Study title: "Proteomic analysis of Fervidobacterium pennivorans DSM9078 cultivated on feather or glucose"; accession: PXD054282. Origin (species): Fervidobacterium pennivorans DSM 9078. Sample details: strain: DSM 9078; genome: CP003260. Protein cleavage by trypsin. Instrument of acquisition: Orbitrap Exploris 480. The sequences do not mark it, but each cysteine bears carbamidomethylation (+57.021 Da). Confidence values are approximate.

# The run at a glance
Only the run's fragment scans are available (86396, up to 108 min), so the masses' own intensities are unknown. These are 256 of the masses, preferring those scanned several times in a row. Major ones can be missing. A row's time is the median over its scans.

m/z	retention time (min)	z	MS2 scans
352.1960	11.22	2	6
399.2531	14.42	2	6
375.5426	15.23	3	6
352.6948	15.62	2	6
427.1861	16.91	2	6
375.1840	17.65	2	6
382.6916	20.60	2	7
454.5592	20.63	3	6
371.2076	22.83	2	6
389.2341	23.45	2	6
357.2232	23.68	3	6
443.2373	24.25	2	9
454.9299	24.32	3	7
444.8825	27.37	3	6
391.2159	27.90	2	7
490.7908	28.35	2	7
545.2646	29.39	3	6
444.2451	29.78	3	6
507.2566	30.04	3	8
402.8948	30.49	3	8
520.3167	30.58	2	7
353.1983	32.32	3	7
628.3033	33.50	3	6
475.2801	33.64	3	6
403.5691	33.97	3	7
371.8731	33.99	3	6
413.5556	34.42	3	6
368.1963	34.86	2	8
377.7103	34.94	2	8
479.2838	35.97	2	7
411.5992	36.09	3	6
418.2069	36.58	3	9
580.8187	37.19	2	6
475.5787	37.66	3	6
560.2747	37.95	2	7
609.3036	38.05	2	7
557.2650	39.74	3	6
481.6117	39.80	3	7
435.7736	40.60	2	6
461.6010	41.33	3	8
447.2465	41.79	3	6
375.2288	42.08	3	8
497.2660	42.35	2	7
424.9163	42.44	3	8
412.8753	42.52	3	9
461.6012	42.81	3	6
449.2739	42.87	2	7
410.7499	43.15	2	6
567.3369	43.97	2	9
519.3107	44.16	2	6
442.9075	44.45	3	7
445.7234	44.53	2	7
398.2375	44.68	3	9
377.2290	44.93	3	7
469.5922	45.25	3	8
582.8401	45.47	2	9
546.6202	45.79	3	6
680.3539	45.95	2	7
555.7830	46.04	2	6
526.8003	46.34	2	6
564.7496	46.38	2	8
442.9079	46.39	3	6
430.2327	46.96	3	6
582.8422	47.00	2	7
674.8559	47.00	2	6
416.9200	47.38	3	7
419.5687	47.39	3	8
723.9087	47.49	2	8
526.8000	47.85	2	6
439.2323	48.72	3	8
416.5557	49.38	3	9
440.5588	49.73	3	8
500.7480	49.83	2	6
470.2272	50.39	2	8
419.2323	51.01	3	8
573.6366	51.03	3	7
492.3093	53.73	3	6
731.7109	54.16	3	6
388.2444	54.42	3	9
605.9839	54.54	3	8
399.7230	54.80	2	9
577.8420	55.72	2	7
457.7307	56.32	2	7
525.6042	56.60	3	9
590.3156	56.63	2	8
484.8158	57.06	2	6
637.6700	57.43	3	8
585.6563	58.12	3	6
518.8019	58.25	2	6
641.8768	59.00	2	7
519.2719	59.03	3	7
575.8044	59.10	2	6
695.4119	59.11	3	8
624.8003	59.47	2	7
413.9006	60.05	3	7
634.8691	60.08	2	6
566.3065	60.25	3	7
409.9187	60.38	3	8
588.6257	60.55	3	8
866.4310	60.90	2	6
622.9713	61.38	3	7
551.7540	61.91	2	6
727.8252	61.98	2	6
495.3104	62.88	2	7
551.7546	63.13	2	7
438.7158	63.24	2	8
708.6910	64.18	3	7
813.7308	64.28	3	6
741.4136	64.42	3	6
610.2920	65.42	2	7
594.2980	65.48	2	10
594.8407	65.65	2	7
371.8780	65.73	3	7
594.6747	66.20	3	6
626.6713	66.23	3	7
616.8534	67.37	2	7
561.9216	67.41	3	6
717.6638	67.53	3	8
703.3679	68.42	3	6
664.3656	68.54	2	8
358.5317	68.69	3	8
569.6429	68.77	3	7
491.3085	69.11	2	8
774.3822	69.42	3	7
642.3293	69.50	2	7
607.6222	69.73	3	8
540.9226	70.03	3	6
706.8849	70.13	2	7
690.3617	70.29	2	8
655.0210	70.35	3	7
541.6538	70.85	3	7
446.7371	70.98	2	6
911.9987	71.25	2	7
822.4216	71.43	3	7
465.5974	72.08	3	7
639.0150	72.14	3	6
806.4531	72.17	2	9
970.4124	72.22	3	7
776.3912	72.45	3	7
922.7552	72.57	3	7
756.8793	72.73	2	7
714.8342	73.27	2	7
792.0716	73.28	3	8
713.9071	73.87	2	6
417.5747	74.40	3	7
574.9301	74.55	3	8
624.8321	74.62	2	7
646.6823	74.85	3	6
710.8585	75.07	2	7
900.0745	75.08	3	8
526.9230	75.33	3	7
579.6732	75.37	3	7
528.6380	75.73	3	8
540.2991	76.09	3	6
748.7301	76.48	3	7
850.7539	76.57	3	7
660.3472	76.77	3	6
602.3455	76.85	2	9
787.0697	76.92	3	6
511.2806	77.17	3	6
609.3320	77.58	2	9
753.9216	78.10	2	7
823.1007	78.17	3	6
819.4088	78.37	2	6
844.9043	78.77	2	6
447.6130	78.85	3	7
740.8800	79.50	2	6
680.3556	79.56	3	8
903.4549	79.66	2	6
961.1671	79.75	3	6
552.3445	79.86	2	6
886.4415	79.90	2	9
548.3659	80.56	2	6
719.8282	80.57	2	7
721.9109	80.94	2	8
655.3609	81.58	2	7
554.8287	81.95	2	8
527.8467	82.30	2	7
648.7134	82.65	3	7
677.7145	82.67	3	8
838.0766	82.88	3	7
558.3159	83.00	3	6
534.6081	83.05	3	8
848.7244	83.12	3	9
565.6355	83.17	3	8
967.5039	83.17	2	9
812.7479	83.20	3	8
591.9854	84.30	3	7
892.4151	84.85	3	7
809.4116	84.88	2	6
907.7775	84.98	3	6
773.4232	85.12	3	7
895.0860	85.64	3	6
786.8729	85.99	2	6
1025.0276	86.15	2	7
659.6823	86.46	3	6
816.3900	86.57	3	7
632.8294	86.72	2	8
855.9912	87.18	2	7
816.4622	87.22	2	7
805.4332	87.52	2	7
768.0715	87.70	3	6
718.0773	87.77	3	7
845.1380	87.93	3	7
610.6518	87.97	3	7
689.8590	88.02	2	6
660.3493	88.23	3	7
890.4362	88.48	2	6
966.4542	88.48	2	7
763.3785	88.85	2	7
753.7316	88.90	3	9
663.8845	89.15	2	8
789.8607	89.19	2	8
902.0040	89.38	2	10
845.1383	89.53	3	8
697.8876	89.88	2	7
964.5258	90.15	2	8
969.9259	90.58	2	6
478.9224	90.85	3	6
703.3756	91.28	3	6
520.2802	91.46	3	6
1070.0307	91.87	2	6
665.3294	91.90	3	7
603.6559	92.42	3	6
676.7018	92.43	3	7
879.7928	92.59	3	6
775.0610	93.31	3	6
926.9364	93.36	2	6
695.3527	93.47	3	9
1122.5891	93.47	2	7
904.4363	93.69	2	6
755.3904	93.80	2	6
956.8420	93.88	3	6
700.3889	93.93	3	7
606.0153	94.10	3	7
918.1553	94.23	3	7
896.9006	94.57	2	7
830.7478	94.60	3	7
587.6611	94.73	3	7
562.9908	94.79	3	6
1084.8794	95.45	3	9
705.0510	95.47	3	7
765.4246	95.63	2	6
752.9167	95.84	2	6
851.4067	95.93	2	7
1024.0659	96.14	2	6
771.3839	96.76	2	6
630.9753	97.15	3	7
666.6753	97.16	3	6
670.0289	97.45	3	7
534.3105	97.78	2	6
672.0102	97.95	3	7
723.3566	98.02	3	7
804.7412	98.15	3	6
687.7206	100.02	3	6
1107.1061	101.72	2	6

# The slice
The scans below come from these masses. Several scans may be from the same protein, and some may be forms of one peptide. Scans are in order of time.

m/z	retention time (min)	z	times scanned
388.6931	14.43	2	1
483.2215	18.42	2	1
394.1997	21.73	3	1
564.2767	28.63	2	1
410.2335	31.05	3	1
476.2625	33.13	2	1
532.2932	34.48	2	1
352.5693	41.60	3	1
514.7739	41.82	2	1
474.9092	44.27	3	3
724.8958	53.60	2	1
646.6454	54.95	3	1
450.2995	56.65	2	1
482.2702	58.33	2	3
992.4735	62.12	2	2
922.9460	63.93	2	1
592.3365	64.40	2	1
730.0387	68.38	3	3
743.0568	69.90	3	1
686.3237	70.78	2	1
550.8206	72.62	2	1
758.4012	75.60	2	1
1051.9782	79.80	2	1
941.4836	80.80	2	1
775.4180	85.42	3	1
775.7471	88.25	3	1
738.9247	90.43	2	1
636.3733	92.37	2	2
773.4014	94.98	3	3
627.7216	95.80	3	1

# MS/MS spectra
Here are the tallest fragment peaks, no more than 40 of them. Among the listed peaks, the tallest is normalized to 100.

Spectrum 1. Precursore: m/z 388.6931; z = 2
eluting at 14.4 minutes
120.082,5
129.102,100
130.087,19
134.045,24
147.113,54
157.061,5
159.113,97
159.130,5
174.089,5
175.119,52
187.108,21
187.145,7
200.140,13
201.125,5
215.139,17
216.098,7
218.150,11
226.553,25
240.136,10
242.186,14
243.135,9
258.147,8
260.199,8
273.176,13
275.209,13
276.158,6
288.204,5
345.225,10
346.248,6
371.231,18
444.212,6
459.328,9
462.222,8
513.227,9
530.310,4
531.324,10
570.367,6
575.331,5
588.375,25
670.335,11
Fragment assignments:
129.102 y(1)-H2O
130.087 y(1)-NH3
147.113 y(1)
174.089 a(2)
200.140 y(2)-H2O
201.125 y(2)-NH3
218.150 y(2)
444.212 b(4)
462.222 y(4)
Peptide: NSIEDAK - leaning
From: NH(3)-dependent NAD(+) synthetase (nadE, H9UDI8), if the peptide is right

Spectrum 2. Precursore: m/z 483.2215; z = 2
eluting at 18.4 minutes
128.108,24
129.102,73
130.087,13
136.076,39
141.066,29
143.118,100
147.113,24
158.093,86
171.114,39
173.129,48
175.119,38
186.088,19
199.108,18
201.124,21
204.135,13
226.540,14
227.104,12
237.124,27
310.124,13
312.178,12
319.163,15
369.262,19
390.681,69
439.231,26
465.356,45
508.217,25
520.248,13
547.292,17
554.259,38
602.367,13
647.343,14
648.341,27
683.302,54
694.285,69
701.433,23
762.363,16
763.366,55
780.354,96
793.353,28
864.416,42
Fragment assignments:
136.076 Imm-Y
158.093 a(2)
175.119 y(1)
186.088 b(2)
390.681 y(6)++
439.231 y(3)
554.259 y(4)
683.302 y(5)
780.354 y(6)
Peptide: NAPEDYTR - confident
From: DNA mismatch repair protein MutS (mutS, H9UDG6)

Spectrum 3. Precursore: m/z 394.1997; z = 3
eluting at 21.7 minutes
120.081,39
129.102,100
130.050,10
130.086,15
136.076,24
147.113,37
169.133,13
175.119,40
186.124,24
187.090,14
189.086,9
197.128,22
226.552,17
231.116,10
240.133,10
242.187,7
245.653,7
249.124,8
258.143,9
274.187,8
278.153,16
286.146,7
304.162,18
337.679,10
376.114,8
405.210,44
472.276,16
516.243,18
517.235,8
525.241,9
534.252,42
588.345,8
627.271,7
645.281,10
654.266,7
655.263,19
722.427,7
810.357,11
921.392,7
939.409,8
Fragment assignments:
120.081 Imm-F
175.119 y(1)
242.187 b(2)
304.162 y(2)
405.210 y(3)
516.243 y(4)-H2O
534.252 y(4)
645.281 y(5)-H2O
810.357 y(6)
921.392 y(7)-H2O
939.409 y(7)
Peptide: LKEFEETER - confident
From: DNA mismatch repair protein MutS (mutS, H9UDG6)

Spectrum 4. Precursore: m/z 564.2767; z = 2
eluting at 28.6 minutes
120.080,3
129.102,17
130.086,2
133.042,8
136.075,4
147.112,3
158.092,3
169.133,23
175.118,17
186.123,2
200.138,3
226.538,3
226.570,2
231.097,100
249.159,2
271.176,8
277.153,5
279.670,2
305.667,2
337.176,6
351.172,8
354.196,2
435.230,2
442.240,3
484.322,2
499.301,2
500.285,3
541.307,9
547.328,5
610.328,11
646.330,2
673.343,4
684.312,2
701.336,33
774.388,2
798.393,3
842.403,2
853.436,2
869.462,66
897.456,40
Fragment assignments: -
Peptide: not identified

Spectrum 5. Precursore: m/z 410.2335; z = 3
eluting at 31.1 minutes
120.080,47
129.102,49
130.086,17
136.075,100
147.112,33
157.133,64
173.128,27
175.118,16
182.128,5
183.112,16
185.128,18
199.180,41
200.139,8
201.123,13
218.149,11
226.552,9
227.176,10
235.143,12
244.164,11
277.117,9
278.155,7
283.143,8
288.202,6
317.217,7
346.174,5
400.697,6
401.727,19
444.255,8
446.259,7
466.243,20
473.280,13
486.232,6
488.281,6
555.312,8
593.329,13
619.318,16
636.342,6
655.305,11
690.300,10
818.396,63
Fragment assignments:
129.102 y(1)-H2O
130.086 y(1)-NH3
147.112 y(1)
157.133 a(2)
185.128 b(2)
400.697 y(7)-H2O++
446.259 b(8)-NH3++
466.243 y(8)++
818.396 y(7)
Peptide: ALILPERDSSK - fairly confident
From: NH(3)-dependent NAD(+) synthetase (nadE, H9UDI8)

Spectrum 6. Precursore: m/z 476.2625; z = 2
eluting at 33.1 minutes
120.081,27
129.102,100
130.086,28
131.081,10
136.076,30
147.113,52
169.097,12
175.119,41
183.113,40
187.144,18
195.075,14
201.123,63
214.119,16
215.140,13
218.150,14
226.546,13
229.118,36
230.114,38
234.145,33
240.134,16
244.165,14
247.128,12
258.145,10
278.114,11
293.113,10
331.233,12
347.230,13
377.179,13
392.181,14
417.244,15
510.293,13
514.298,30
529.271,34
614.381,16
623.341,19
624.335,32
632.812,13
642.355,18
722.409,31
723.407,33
Fragment assignments:
129.102 y(1)-H2O
130.086 y(1)-NH3
136.076 Imm-Y
147.113 y(1)
201.123 y(2)-NH3
218.150 y(2)
230.114 b(2)
331.233 y(3)
392.181 int. VYE
623.341 y(5)
722.409 y(6)
Peptide: TQVYELAK - leaning
From: NH(3)-dependent NAD(+) synthetase (nadE, H9UDI8), if the peptide is right
Another precursor seems to contribute: EVVNYISK/2 at m/z 476.26, with b(2) 229.118, y(2) 234.145, y(3) 347.230, y(4) 510.293, y(5) 624.335, y(6) 723.407

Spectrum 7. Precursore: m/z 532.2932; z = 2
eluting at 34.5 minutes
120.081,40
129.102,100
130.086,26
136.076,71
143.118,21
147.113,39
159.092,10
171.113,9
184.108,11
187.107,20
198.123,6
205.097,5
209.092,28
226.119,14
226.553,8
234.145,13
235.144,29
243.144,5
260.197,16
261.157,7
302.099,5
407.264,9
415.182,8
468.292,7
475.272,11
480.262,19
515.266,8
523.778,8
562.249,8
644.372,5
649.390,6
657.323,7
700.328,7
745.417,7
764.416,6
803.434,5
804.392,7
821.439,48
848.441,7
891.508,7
Fragment assignments:
120.081 Imm-F
129.102 y(1)-H2O
130.086 y(1)-NH3
147.113 y(1)
226.119 b(2)-NH3
243.144 b(2)
260.197 y(2)
302.099 int. GDE
407.264 y(3)
415.182 int. GDEL
475.272 y(8)++
523.778 parent-NH3++
649.390 y(5)
657.323 b(6)
764.416 y(6)
803.434 y(7)-H2O
804.392 b(7)
821.439 y(7)
Peptide: NKGDELFLK - confident
From: NH(3)-dependent NAD(+) synthetase (nadE, H9UDI8)

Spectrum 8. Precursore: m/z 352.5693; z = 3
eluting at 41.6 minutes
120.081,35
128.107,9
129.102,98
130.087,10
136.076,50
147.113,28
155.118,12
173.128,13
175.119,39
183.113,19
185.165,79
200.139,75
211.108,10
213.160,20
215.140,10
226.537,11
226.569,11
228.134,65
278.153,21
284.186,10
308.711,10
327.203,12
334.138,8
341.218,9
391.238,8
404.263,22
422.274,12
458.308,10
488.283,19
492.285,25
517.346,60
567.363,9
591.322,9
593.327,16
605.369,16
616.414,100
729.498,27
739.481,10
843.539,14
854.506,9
Fragment assignments:
175.119 y(1)
185.165 a(2)
213.160 b(2)
308.711 y(5)++
327.203 b(3)
341.218 int. LNI
404.263 y(3)
422.274 y(7)++
517.346 y(4)
616.414 y(5)
729.498 y(6)
843.539 y(7)
Peptide: VLNIVLTKR - confident
From: DNA mismatch repair protein MutS (mutS, H9UDG6)

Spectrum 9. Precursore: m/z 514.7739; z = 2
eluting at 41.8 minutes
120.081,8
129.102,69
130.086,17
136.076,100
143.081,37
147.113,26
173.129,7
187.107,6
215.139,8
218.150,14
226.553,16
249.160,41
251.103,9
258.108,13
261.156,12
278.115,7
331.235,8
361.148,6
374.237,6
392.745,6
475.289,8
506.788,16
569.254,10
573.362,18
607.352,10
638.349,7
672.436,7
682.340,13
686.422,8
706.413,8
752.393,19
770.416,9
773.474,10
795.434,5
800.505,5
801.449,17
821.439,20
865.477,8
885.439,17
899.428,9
Fragment assignments:
129.102 y(1)-H2O
130.086 y(1)-NH3
136.076 Imm-Y
147.113 y(1)
249.160 a(2)
261.156 y(2)
374.237 y(3)
475.289 y(4)
638.349 y(5)
752.393 y(6)
865.477 y(7)
Peptide: YLNYTLNK - confident
From: DNA mismatch repair protein MutS (mutS, H9UDG6)
Another precursor seems to contribute: AADYTM[Oxidation]LVK/2 at m/z 514.26, with b(2) 143.081, b(3) 258.108, y(5) 607.352, y(6) 770.416, y(7) 885.439

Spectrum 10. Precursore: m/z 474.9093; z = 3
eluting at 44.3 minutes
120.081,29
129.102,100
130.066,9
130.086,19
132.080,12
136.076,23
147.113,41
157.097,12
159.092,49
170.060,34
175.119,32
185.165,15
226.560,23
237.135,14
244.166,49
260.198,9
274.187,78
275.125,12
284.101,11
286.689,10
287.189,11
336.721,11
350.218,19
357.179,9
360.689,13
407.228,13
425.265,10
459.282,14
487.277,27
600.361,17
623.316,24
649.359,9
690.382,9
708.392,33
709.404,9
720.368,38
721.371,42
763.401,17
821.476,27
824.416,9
Fragment assignments: -
Peptide: no peptide assigned
Part of the spectrum fits: LVHHLVPSFDVR/3 at m/z 473.60, with y(1) 175.119, y(2) 274.187, b(3) 350.218, b(4) 487.277, b(5) 600.361, y(5) 623.316, y(6) 720.368

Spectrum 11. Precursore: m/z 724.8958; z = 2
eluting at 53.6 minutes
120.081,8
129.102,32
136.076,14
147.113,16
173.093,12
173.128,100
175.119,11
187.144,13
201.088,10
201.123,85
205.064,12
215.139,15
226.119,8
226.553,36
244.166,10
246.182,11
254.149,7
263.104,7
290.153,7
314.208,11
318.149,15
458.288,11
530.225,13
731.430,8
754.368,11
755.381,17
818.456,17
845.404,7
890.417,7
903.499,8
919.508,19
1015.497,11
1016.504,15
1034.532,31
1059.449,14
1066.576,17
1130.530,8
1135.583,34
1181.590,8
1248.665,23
Fragment assignments:
129.102 y(1)-H2O
147.113 y(1)
173.128 a(2)
187.144 int. LT-CO
201.123 b(2)
215.139 int. LT
246.182 y(2)
314.208 b(3)
731.430 y(7)
818.456 y(8)
919.508 y(9)
1034.532 y(10)
1135.583 y(11)
1248.665 y(12)
Peptide: TVLTDTSTGDVIVK - confident
From: DNA mismatch repair protein MutS (mutS, H9UDG6)

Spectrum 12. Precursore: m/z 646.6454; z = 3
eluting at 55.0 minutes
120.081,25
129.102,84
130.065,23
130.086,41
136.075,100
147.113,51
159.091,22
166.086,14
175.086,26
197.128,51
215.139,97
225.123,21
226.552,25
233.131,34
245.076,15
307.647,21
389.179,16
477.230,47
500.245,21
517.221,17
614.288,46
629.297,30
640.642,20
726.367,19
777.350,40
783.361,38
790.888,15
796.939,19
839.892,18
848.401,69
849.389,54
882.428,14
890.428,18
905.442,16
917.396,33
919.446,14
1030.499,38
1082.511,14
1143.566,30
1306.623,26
Fragment assignments:
129.102 y(1)-H2O
130.086 y(1)-NH3
136.075 Imm-Y
147.113 y(1)
215.139 a(2)
225.123 b(2)-H2O
245.076 int. DE
307.647 y(5)++
389.179 y(6)++
477.230 y(4)
614.288 y(5)
640.642 parent-H2O+++
726.367 y(11)++
777.350 y(6)
790.888 y(12)++
839.892 y(13)-NH3++
848.401 y(13)++
890.428 y(7)
917.396 b(7)-H2O
1143.566 b(9)-H2O
1306.623 b(10)-H2O
Peptide: ELDEYRELLYHSNEK - confident
From: DNA mismatch repair protein MutS (mutS, H9UDG6)

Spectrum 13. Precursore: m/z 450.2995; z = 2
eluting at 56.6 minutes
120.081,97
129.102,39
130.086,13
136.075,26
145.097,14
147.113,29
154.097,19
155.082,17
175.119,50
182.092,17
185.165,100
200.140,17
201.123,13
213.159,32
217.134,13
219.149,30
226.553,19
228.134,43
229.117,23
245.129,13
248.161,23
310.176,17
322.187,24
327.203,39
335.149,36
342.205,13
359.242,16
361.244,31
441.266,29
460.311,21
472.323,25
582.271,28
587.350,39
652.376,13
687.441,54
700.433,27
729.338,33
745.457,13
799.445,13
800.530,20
Relative to scan 8, the neutral mass is about 156.10 Da lighter. Shared peaks include that scan's b(2) and b(3). Shifted by that mass: scan 8's y(3) to 248.161 (y(2) here), y(4) to 361.244 (y(3) here), y(5) to 460.311 (y(4) here), y(7) to 687.441 (y(6) here).
Fragment assignments:
129.102 y(1)-H2O
130.086 y(1)-NH3
147.113 y(1)
185.165 a(2)
213.159 b(2)
248.161 y(2)
310.176 b(3)-NH3
327.203 b(3)
361.244 y(3)
460.311 y(4)
687.441 y(6)
800.530 y(7)
Peptide: VLNIVLTK - confident
From: DNA mismatch repair protein MutS (mutS, H9UDG6)

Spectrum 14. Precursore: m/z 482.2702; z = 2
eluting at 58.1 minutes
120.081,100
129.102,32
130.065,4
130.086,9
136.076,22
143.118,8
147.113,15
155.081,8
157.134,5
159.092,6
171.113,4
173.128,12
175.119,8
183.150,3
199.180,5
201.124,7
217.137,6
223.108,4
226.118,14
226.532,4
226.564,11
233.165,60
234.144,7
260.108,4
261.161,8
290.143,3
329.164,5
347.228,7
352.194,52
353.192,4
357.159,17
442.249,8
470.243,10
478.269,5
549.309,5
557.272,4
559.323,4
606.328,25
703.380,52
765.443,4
Fragment assignments:
120.081 Imm-F
129.102 y(1)-H2O
130.086 y(1)-NH3
147.113 y(1)
155.081 int. PG
173.128 int. LS-CO
201.124 int. LS
226.118 int. PGA
233.165 a(2)
234.144 y(2)
260.108 int. GAM
261.161 b(2)
347.228 y(3)
352.194 y(7)++
357.159 int. PGAM
470.243 int. PGAML
478.269 y(4)
549.309 y(5)
557.272 int. PGAMLS
606.328 y(6)
703.380 y(7)
Peptide: FLPGAMLSK - confident
From: Uncharacterized protein (Ferpe_0834, H9UBQ7)

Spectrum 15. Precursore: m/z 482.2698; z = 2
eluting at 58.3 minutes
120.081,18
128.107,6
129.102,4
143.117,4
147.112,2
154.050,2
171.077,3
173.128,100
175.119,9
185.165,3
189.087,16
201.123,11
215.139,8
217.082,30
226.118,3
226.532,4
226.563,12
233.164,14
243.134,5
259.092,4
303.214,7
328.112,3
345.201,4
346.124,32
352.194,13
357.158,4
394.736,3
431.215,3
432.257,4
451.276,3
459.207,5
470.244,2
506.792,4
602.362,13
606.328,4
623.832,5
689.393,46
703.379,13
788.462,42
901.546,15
Same precursor as scan 14 and at about the same time. Recurring here: scan 14's y(1), y(6), y(7) and y(7)++.
Fragment assignments:
120.081 Imm-F
129.102 y(1)-H2O
147.112 y(1)
233.164 a(2)
352.194 y(7)++
606.328 y(6)
703.379 y(7)
Peptide: FLPGAMLSK - fairly confident
From: Uncharacterized protein (Ferpe_0834, H9UBQ7)
Another precursor seems to contribute: SISEEIVSGIEKR/3 at m/z 482.93, with y(1) 175.119, b(2) 201.123, y(2) 303.214, y(3) 432.257, y(5) 602.362, y(6) 689.393, y(7) 788.462, y(8) 901.546

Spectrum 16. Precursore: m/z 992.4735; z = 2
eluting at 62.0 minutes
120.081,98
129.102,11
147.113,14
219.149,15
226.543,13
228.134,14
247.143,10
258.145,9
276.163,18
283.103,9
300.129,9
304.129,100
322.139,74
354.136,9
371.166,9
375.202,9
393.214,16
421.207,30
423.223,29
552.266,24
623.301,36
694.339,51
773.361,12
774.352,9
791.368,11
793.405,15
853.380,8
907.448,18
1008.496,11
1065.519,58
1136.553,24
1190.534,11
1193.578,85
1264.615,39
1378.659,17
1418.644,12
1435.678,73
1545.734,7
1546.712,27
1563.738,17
Fragment assignments: -
Peptide: no confident match

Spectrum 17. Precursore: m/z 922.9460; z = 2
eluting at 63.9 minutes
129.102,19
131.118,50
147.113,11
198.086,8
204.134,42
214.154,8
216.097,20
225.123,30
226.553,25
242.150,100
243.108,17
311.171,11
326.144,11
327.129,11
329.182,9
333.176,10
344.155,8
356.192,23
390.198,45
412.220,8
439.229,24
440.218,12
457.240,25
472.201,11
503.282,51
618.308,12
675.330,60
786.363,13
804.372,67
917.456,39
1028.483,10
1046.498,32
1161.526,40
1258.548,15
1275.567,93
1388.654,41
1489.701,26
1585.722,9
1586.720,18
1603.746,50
Fragment assignments:
129.102 y(1)-H2O
147.113 y(1)
198.086 int. NT-H2O
204.134 y(2)
214.154 a(2)
216.097 int. NT
225.123 b(2)-NH3
242.150 b(2)
243.108 int. QN
311.171 int. NTL-H2O
326.144 int. QNT-H2O
329.182 int. NTL
333.176 y(3)
344.155 int. QNT
356.192 b(3)
390.198 y(4)
439.229 b(4)-H2O
440.218 b(4)-NH3
457.240 b(4)
472.201 int. LNDE
503.282 y(5)
618.308 y(6)
675.330 y(7)
786.363 y(8)-H2O
804.372 y(8)
917.456 y(9)
1028.483 y(10)-H2O
1046.498 y(10)
1161.526 y(11)
1258.548 y(12)-NH3
1275.567 y(12)
1388.654 y(13)
1489.701 y(14)
1585.722 y(15)-H2O
1586.720 y(15)-NH3
1603.746 y(15)
Peptide: IQNTLNDEIEGDLGEGK - confident
From: DNA mismatch repair protein MutS (mutS, H9UDG6)

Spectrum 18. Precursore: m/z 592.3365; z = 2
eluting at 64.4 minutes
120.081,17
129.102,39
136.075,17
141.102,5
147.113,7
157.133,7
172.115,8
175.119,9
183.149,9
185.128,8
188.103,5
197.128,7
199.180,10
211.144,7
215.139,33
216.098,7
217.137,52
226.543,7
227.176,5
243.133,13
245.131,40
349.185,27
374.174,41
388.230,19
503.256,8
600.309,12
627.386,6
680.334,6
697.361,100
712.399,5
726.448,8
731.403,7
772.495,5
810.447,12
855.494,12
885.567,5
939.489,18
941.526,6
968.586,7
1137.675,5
Fragment assignments:
175.119 y(1)
188.103 a(2)
216.098 b(2)
627.386 y(5)
726.448 y(6)
855.494 y(7)
968.586 y(8)
Peptide: NTLEVIEPLR - fairly confident
From: DNA mismatch repair protein MutS (mutS, H9UDG6)
Another precursor seems to contribute: MLEIPPDVGGR/2 at m/z 592.31, with b(2) 245.131, b(3) 374.174, y(4) 388.230, y(5) 503.256, y(6) 600.309, y(7) 697.361, y(8) 810.447, y(9) 939.489

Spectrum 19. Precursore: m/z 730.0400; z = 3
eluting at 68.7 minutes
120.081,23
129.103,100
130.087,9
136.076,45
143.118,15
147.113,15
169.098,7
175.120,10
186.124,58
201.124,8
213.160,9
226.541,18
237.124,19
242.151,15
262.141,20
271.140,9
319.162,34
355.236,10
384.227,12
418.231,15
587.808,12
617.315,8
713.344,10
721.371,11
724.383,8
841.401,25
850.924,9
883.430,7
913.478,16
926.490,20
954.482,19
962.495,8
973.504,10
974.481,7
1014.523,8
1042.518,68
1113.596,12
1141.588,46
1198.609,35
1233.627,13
Fragment assignments:
129.103 y(1)-H2O
130.087 y(1)-NH3
136.076 Imm-Y
147.113 y(1)
617.315 y(10)++
713.344 b(6)
841.401 b(8)
926.490 a(9)
954.482 b(9)
973.504 y(8)
1233.627 y(10)
Peptide: RQEAPMAGIPYHALDNYLK isolated at M+1 - fairly confident
From: DNA mismatch repair protein MutS (mutS, H9UDG6)

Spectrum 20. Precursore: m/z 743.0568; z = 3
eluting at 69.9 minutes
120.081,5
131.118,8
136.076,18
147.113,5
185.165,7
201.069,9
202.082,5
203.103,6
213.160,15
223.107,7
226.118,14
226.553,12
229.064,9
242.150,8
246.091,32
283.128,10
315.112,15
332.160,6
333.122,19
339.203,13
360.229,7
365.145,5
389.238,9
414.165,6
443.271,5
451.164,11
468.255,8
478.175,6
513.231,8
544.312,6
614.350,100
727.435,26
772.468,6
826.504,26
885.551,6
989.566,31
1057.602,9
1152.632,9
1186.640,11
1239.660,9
Against scan 17, this peptide measures about 382.27 Da heavier. Recurring here: scan 17's b(2). Moved by the same mass: scan 17's y(4) to 772.468 (y(7) here), y(5) to 885.551 (y(8) here), y(7) to 1057.602 (y(10) here), y(8) to 1186.640 (y(11) here).
Fragment assignments:
242.150 b(2)
772.468 y(7)
885.551 y(8)
1057.602 y(10)
1186.640 y(11)
Peptide: IQNTLNDEIEGDLGEGKIIR - fairly confident
From: DNA mismatch repair protein MutS (mutS, H9UDG6)
Another precursor seems to contribute: MNSYYVIPQIEK/2 at m/z 742.88, with y(1) 147.113, b(2) 246.091, b(3) 333.122, y(3) 389.238, y(5) 614.350, y(6) 727.435, y(7) 826.504, y(8) 989.566, y(9) 1152.632, y(10) 1239.660

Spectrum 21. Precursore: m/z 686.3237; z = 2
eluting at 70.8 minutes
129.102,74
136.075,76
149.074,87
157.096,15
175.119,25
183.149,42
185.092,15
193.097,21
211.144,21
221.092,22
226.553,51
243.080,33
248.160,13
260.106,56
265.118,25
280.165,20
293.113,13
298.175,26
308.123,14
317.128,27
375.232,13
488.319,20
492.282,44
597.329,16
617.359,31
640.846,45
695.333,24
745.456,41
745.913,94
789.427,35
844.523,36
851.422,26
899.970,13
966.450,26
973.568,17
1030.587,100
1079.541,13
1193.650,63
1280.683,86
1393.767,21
Fragment assignments:
136.075 Imm-Y
175.119 y(1)
265.118 a(2)
293.113 b(2)
695.333 y(5)
851.422 y(7)
966.450 y(8)
1079.541 y(9)
Peptide: EYLDGVYDLER - confident
From: DNA mismatch repair protein MutS (mutS, H9UDG6)
Another precursor seems to contribute: MQGYSPLSYGEVKEIVTR/3 at m/z 686.35, with b(2) 260.106, b(3) 317.128, y(3) 375.232, y(4) 488.319, y(5) 617.359, y(6) 745.456, y(7) 844.523, y(8) 973.568, y(9) 1030.587, y(10) 1193.650, y(11) 1280.683, y(12) 1393.767

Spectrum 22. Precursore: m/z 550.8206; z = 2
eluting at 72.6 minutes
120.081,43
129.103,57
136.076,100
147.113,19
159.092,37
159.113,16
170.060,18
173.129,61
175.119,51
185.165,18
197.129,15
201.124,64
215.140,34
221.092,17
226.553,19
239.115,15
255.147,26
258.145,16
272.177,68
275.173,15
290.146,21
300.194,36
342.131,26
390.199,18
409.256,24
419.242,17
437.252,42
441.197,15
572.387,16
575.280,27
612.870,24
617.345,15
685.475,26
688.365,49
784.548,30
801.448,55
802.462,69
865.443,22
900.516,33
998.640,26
Fragment assignments:
173.129 a(2)
175.119 y(1)
201.124 b(2)
300.194 b(3)
575.280 y(5)
688.365 y(6)
801.448 y(7)
900.516 y(8)
Peptide: SLVLLDEVGR - confident
From: DNA mismatch repair protein MutS (mutS, H9UDG6)
Another precursor seems to contribute: ELSVPEDVVIVGIKR/3 at m/z 551.66, with y(5) 572.387, y(6) 685.475, y(7) 784.548, y(9) 998.640

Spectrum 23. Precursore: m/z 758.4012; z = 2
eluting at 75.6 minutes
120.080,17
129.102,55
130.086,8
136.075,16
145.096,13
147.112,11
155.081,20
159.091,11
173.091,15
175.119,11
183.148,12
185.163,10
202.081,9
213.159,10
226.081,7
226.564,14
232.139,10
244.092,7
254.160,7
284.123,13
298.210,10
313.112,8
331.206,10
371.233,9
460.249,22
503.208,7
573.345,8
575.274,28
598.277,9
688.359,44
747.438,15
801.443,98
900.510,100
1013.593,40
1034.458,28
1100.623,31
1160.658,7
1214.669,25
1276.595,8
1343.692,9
Against scan 22, the neutral mass is about 415.16 Da heavier. Recurring here: scan 22's y(1), y(5), y(6), y(7) and y(8).
Fragment assignments:
145.096 a(2)
155.081 b(2)-H2O
173.091 b(2)
175.119 y(1)
185.163 int. LV-CO
202.081 int. NS
213.159 int. LV
226.081 int. EN-H2O
232.139 y(2)
244.092 int. EN
284.123 b(3)-H2O
331.206 y(3)
460.249 y(4)
503.208 b(5)
575.274 y(5)
598.277 b(6)-H2O
688.359 y(6)
801.443 y(7)
900.510 y(8)
1013.593 y(9)
1100.623 y(10)
1214.669 y(11)
Peptide: ATENSLVLLDEVGR - confident
From: DNA mismatch repair protein MutS (mutS, H9UDG6)

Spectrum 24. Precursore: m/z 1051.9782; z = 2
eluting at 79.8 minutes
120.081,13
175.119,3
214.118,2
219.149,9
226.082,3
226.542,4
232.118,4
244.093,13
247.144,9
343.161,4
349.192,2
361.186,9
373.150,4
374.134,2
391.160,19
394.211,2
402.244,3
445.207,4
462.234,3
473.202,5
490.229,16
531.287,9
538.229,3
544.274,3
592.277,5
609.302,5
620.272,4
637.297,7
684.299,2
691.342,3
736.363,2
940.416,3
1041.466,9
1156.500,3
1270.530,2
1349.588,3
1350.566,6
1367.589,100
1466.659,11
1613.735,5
Fragment assignments:
120.081 Imm-F
175.119 y(1)
214.118 int. VN
219.149 a(2)
226.082 int. NE-H2O
244.093 int. NE
247.144 b(2)
343.161 int. VNE
361.186 b(3)
373.150 int. NEF-H2O
391.160 int. NEF
402.244 y(3)
462.234 a(4)
473.202 b(4)-NH3
490.229 b(4)
531.287 y(4)
609.302 a(5)
620.272 b(5)-NH3
637.297 b(5)
684.299 y(11)++
736.363 b(6)
940.416 y(7)
1041.466 y(8)
1156.500 y(9)
1270.530 y(10)
1349.588 y(11)-H2O
1350.566 y(11)-NH3
1367.589 y(11)
1466.659 y(12)
1613.735 y(13)
Peptide: FVNEFVPNDTYMDENLR - confident
From: DNA mismatch repair protein MutS (mutS, H9UDG6)

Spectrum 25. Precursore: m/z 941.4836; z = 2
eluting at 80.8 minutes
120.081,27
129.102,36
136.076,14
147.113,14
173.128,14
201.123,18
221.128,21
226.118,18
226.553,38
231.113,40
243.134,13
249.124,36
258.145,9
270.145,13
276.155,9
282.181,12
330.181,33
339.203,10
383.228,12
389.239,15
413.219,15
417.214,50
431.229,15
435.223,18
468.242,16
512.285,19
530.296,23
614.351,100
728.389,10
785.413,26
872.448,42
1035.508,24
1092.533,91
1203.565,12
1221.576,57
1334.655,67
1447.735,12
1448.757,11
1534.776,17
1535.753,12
Fragment assignments:
120.081 Imm-F
129.102 y(1)-H2O
136.076 Imm-Y
147.113 y(1)
173.128 int. TV-CO
201.123 int. TV
221.128 a(2)
226.118 int. PQ
231.113 b(2)-H2O
243.134 int. LE
249.124 b(2)
258.145 y(2)-H2O
276.155 y(2)
330.181 b(3)-H2O
339.203 int. PQL
389.239 y(3)
417.214 b(4)-H2O
435.223 b(4)
468.242 int. PQLE
530.296 b(5)-H2O
614.351 y(5)
728.389 y(6)
785.413 y(7)
872.448 y(8)
1035.508 y(9)
1092.533 y(10)
1203.565 y(11)-H2O
1221.576 y(11)
1334.655 y(12)
1447.735 y(13)
1534.776 y(14)
Peptide: FTVSILEGYSGNPQLEK - confident
From: Uncharacterized protein (Ferpe_0834, H9UBQ7)

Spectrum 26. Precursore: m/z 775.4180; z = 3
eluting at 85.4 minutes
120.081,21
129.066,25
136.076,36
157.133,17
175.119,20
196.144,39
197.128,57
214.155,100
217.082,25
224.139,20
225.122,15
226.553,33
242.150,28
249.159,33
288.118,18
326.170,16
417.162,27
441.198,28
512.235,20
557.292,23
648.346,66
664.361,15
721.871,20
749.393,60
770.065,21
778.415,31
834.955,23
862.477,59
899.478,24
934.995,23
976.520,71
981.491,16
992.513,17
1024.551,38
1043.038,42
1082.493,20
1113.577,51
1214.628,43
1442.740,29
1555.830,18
Fragment assignments:
120.081 Imm-F
136.076 Imm-Y
175.119 y(1)
249.159 a(2)
664.361 y(17)+++
749.393 b(6)-NH3
862.477 y(7)
1024.551 y(18)++
Peptide: LYGYIRPVLSNGEFEILQGR - tentative
From: DNA mismatch repair protein MutS (mutS, H9UDG6), if the peptide is right
Another precursor seems to contribute: QITDAEIIDLTHNITPYNVR/3 at m/z 776.07, with b(2) 242.150, y(5) 648.346, y(8) 976.520, y(9) 1113.577, y(10) 1214.628, y(12) 1442.740, y(13) 1555.830

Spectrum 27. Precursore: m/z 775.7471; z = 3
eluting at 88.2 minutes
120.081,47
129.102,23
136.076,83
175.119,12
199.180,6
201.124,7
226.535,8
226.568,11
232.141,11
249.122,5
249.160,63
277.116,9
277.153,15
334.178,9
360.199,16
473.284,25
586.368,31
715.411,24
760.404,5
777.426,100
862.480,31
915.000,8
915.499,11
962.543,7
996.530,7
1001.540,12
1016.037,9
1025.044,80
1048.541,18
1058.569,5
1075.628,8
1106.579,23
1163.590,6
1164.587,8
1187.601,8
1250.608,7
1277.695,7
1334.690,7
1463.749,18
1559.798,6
Fragment assignments:
120.081 Imm-F
136.076 Imm-Y
175.119 y(1)
201.124 int. LS
232.141 y(2)
249.122 int. EF-CO
249.160 a(2)
277.116 int. EF
277.153 b(2)
334.178 b(3)
360.199 y(3)
473.284 y(4)
586.368 y(5)
715.411 y(6)
862.480 y(7)
915.000 y(16)++
915.499 y(16)++ M+1
962.543 b(8)
996.530 y(17)++
1016.037 y(18)-H2O++
1025.044 y(18)++
1048.541 y(9)
1075.628 b(9)
1106.579 y(19)++
1163.590 y(10)
1164.587 y(10) M+1
1250.608 y(11)
1277.695 b(11)
1334.690 b(12)
1463.749 b(13)
1559.798 y(14)
Peptide: LYGYIRPVLSN[Deamidated]GEFEILQGR - confident
From: DNA mismatch repair protein MutS (mutS, H9UDG6)

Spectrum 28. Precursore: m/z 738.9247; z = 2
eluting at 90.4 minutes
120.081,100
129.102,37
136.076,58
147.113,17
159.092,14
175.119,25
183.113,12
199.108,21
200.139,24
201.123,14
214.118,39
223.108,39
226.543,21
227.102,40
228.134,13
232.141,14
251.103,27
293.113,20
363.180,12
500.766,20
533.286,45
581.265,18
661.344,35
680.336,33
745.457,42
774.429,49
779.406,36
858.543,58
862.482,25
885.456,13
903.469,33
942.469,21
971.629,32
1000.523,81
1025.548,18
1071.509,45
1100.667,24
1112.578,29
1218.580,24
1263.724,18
Fragment assignments:
136.076 Imm-Y
175.119 y(1)
214.118 b(2)
745.457 y(7)
858.543 y(8)
971.629 y(9)
1100.667 y(10)
1263.724 y(11)
Peptide: VNYEIISITGVLR - confident
From: NH(3)-dependent NAD(+) synthetase (nadE, H9UDI8)

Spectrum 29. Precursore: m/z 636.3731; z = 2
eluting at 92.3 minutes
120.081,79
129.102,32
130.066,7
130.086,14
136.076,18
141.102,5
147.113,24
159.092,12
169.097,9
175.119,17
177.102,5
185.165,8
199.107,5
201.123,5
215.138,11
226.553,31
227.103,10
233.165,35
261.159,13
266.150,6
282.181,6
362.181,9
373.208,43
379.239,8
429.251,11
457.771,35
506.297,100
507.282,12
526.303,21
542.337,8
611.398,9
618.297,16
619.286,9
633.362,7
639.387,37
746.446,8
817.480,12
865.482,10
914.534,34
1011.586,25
Fragment assignments:
120.081 Imm-F
129.102 y(1)-H2O
130.086 y(1)-NH3
141.102 int. PA-CO
147.113 y(1)
169.097 int. PA
199.107 int. PE-CO
227.103 int. PE
233.165 a(2)
261.159 b(2)
266.150 int. PPA
282.181 int. PAL
373.208 y(3)
429.251 int. PALF
457.771 y(8)++
506.297 y(9)++
526.303 b(5)
542.337 int. PALFI
633.362 y(5)
639.387 b(6)
746.446 y(6)
817.480 y(7)
914.534 y(8)
1011.586 y(9)
Peptide: LFPPALFIPEK - confident
From: NH(3)-dependent NAD(+) synthetase (nadE, H9UDI8)

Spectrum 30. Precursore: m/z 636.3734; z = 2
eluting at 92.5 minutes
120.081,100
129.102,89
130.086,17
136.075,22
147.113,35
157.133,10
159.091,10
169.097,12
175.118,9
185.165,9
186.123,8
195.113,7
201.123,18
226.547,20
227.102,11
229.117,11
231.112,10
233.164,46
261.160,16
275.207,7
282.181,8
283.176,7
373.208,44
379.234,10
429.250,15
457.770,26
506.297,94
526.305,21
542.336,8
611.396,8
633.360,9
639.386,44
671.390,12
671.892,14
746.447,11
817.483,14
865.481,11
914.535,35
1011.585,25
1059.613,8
The same precursor as scan 29 and at about the same time. The peaks in common include scan 29's y(3), y(5), y(6), y(7), y(8), y(8)++, y(9) and y(9)++.
Fragment assignments:
120.081 Imm-F
129.102 y(1)-H2O
130.086 y(1)-NH3
147.113 y(1)
169.097 int. PA
195.113 int. PP
227.102 int. PE
233.164 a(2)
261.160 b(2)
282.181 int. PAL
373.208 y(3)
379.234 int. PPAL
429.250 int. PALF
457.770 y(8)++
506.297 y(9)++
526.305 b(5)
542.336 int. PALFI
633.360 y(5)
639.386 b(6)
746.447 y(6)
817.483 y(7)
914.535 y(8)
1011.585 y(9)
Peptide: LFPPALFIPEK - confident
From: NH(3)-dependent NAD(+) synthetase (nadE, H9UDI8)

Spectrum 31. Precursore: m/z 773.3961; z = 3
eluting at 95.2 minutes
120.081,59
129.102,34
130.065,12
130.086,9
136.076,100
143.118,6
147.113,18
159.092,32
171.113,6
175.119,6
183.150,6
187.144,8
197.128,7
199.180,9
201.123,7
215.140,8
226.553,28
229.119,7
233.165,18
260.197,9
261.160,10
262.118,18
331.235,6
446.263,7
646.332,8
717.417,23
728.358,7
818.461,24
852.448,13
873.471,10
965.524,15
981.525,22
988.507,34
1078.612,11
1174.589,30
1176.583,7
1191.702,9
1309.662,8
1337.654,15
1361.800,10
Fragment assignments:
120.081 Imm-F
129.102 y(1)-H2O
130.086 y(1)-NH3
136.076 Imm-Y
147.113 y(1)
159.092 Imm-W
187.144 int. TI-CO
197.128 int. TI-H2O
201.123 int. ID-CO
215.140 int. TI
229.119 int. ID
233.165 a(2)
260.197 y(2)
261.160 b(2)
331.235 y(3)
446.263 y(4)
717.417 y(7)
818.461 y(8)
981.525 y(9)
988.507 b(8)
1174.589 b(9)
1309.662 a(10)
1337.654 b(10)
Peptide: IFIDRLDDWYYTGTIDAIK - confident
From: DNA mismatch repair protein MutS (mutS, H9UDG6)

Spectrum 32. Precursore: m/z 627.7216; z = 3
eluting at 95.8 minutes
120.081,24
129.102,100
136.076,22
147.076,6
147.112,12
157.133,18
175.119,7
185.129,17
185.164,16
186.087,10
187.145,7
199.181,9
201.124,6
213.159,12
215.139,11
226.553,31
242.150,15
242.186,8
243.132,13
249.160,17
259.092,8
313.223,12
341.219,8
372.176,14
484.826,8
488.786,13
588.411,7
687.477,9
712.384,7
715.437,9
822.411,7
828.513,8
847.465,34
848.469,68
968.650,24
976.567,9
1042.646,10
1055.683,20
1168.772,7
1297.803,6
Fragment assignments: -
Peptide: unassigned
Part of the spectrum fits: IAGVIEEISPAIVSLIKK/3 at m/z 627.39, with y(1) 147.112, b(2) 185.129, b(3) 242.150, b(4) 341.219, y(5) 588.411, y(6) 687.477, b(7) 712.384, y(9) 968.650, y(10) 1055.683, y(11) 1168.772, y(12) 1297.803

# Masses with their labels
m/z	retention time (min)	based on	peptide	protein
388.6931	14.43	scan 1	NSIEDAK (uncertain)	nadE, if the peptide is right
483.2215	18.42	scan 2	NAPEDYTR	mutS
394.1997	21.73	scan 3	LKEFEETER	mutS
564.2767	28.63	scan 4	unassigned	-
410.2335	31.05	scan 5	ALILPERDSSK	nadE
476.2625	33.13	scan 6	TQVYELAK (uncertain)	nadE, if the peptide is right
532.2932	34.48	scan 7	NKGDELFLK	nadE
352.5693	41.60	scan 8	VLNIVLTKR	mutS
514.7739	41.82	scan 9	YLNYTLNK	mutS
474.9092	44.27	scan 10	unassigned	-
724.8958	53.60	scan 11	TVLTDTSTGDVIVK	mutS
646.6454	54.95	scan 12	ELDEYRELLYHSNEK	mutS
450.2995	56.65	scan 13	VLNIVLTK	mutS
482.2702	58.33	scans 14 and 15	FLPGAMLSK	Uncharacterized protein (H9UBQ7)
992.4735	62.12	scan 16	unassigned	-
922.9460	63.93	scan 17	IQNTLNDEIEGDLGEGK	mutS
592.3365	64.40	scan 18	NTLEVIEPLR	mutS
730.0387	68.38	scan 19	RQEAPMAGIPYHALDNYLK isolated at M+1	mutS
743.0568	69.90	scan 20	IQNTLNDEIEGDLGEGKIIR	mutS
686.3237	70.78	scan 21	EYLDGVYDLER	mutS
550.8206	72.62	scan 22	SLVLLDEVGR	mutS
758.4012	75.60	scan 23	ATENSLVLLDEVGR	mutS
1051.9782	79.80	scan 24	FVNEFVPNDTYMDENLR	mutS
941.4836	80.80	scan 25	FTVSILEGYSGNPQLEK	Uncharacterized protein (H9UBQ7)
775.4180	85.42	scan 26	LYGYIRPVLSNGEFEILQGR (uncertain)	mutS, if the peptide is right
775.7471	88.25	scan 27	LYGYIRPVLSN[Deamidated]GEFEILQGR	mutS
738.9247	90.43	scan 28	VNYEIISITGVLR	nadE
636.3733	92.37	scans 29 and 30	LFPPALFIPEK	nadE
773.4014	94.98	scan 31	IFIDRLDDWYYTGTIDAIK	mutS
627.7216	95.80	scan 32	unassigned	-

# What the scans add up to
- Scans 2, 3, 8, 9, 11, 12, 13, 17, 18, 19, 20, 21, 22, 23, 24, 27 and 31: 17 peptides of DNA mismatch repair protein MutS (mutS, H9UDG6). These scans cover residues 62-88, 152-165, 201-219, 245-252, 341-351, 371-380, 406-425, 431-454, 483-490, 563-582, 589-605 and 681-694 of its 829 residues. Scan 26 may belong here too.
- Scans 5, 7, 28, 29 and 30: 4 peptides of NH(3)-dependent NAD(+) synthetase (nadE, H9UDI8). These scans cover residues 57-67, 82-94, 101-111 and 134-142 of its 288 residues. Scans 1 and 6 may belong here too.
- Scans 14, 15 and 25: 2 peptides of Uncharacterized protein (Ferpe_0834, H9UBQ7). These scans cover residues 32-57 of its 249 residues.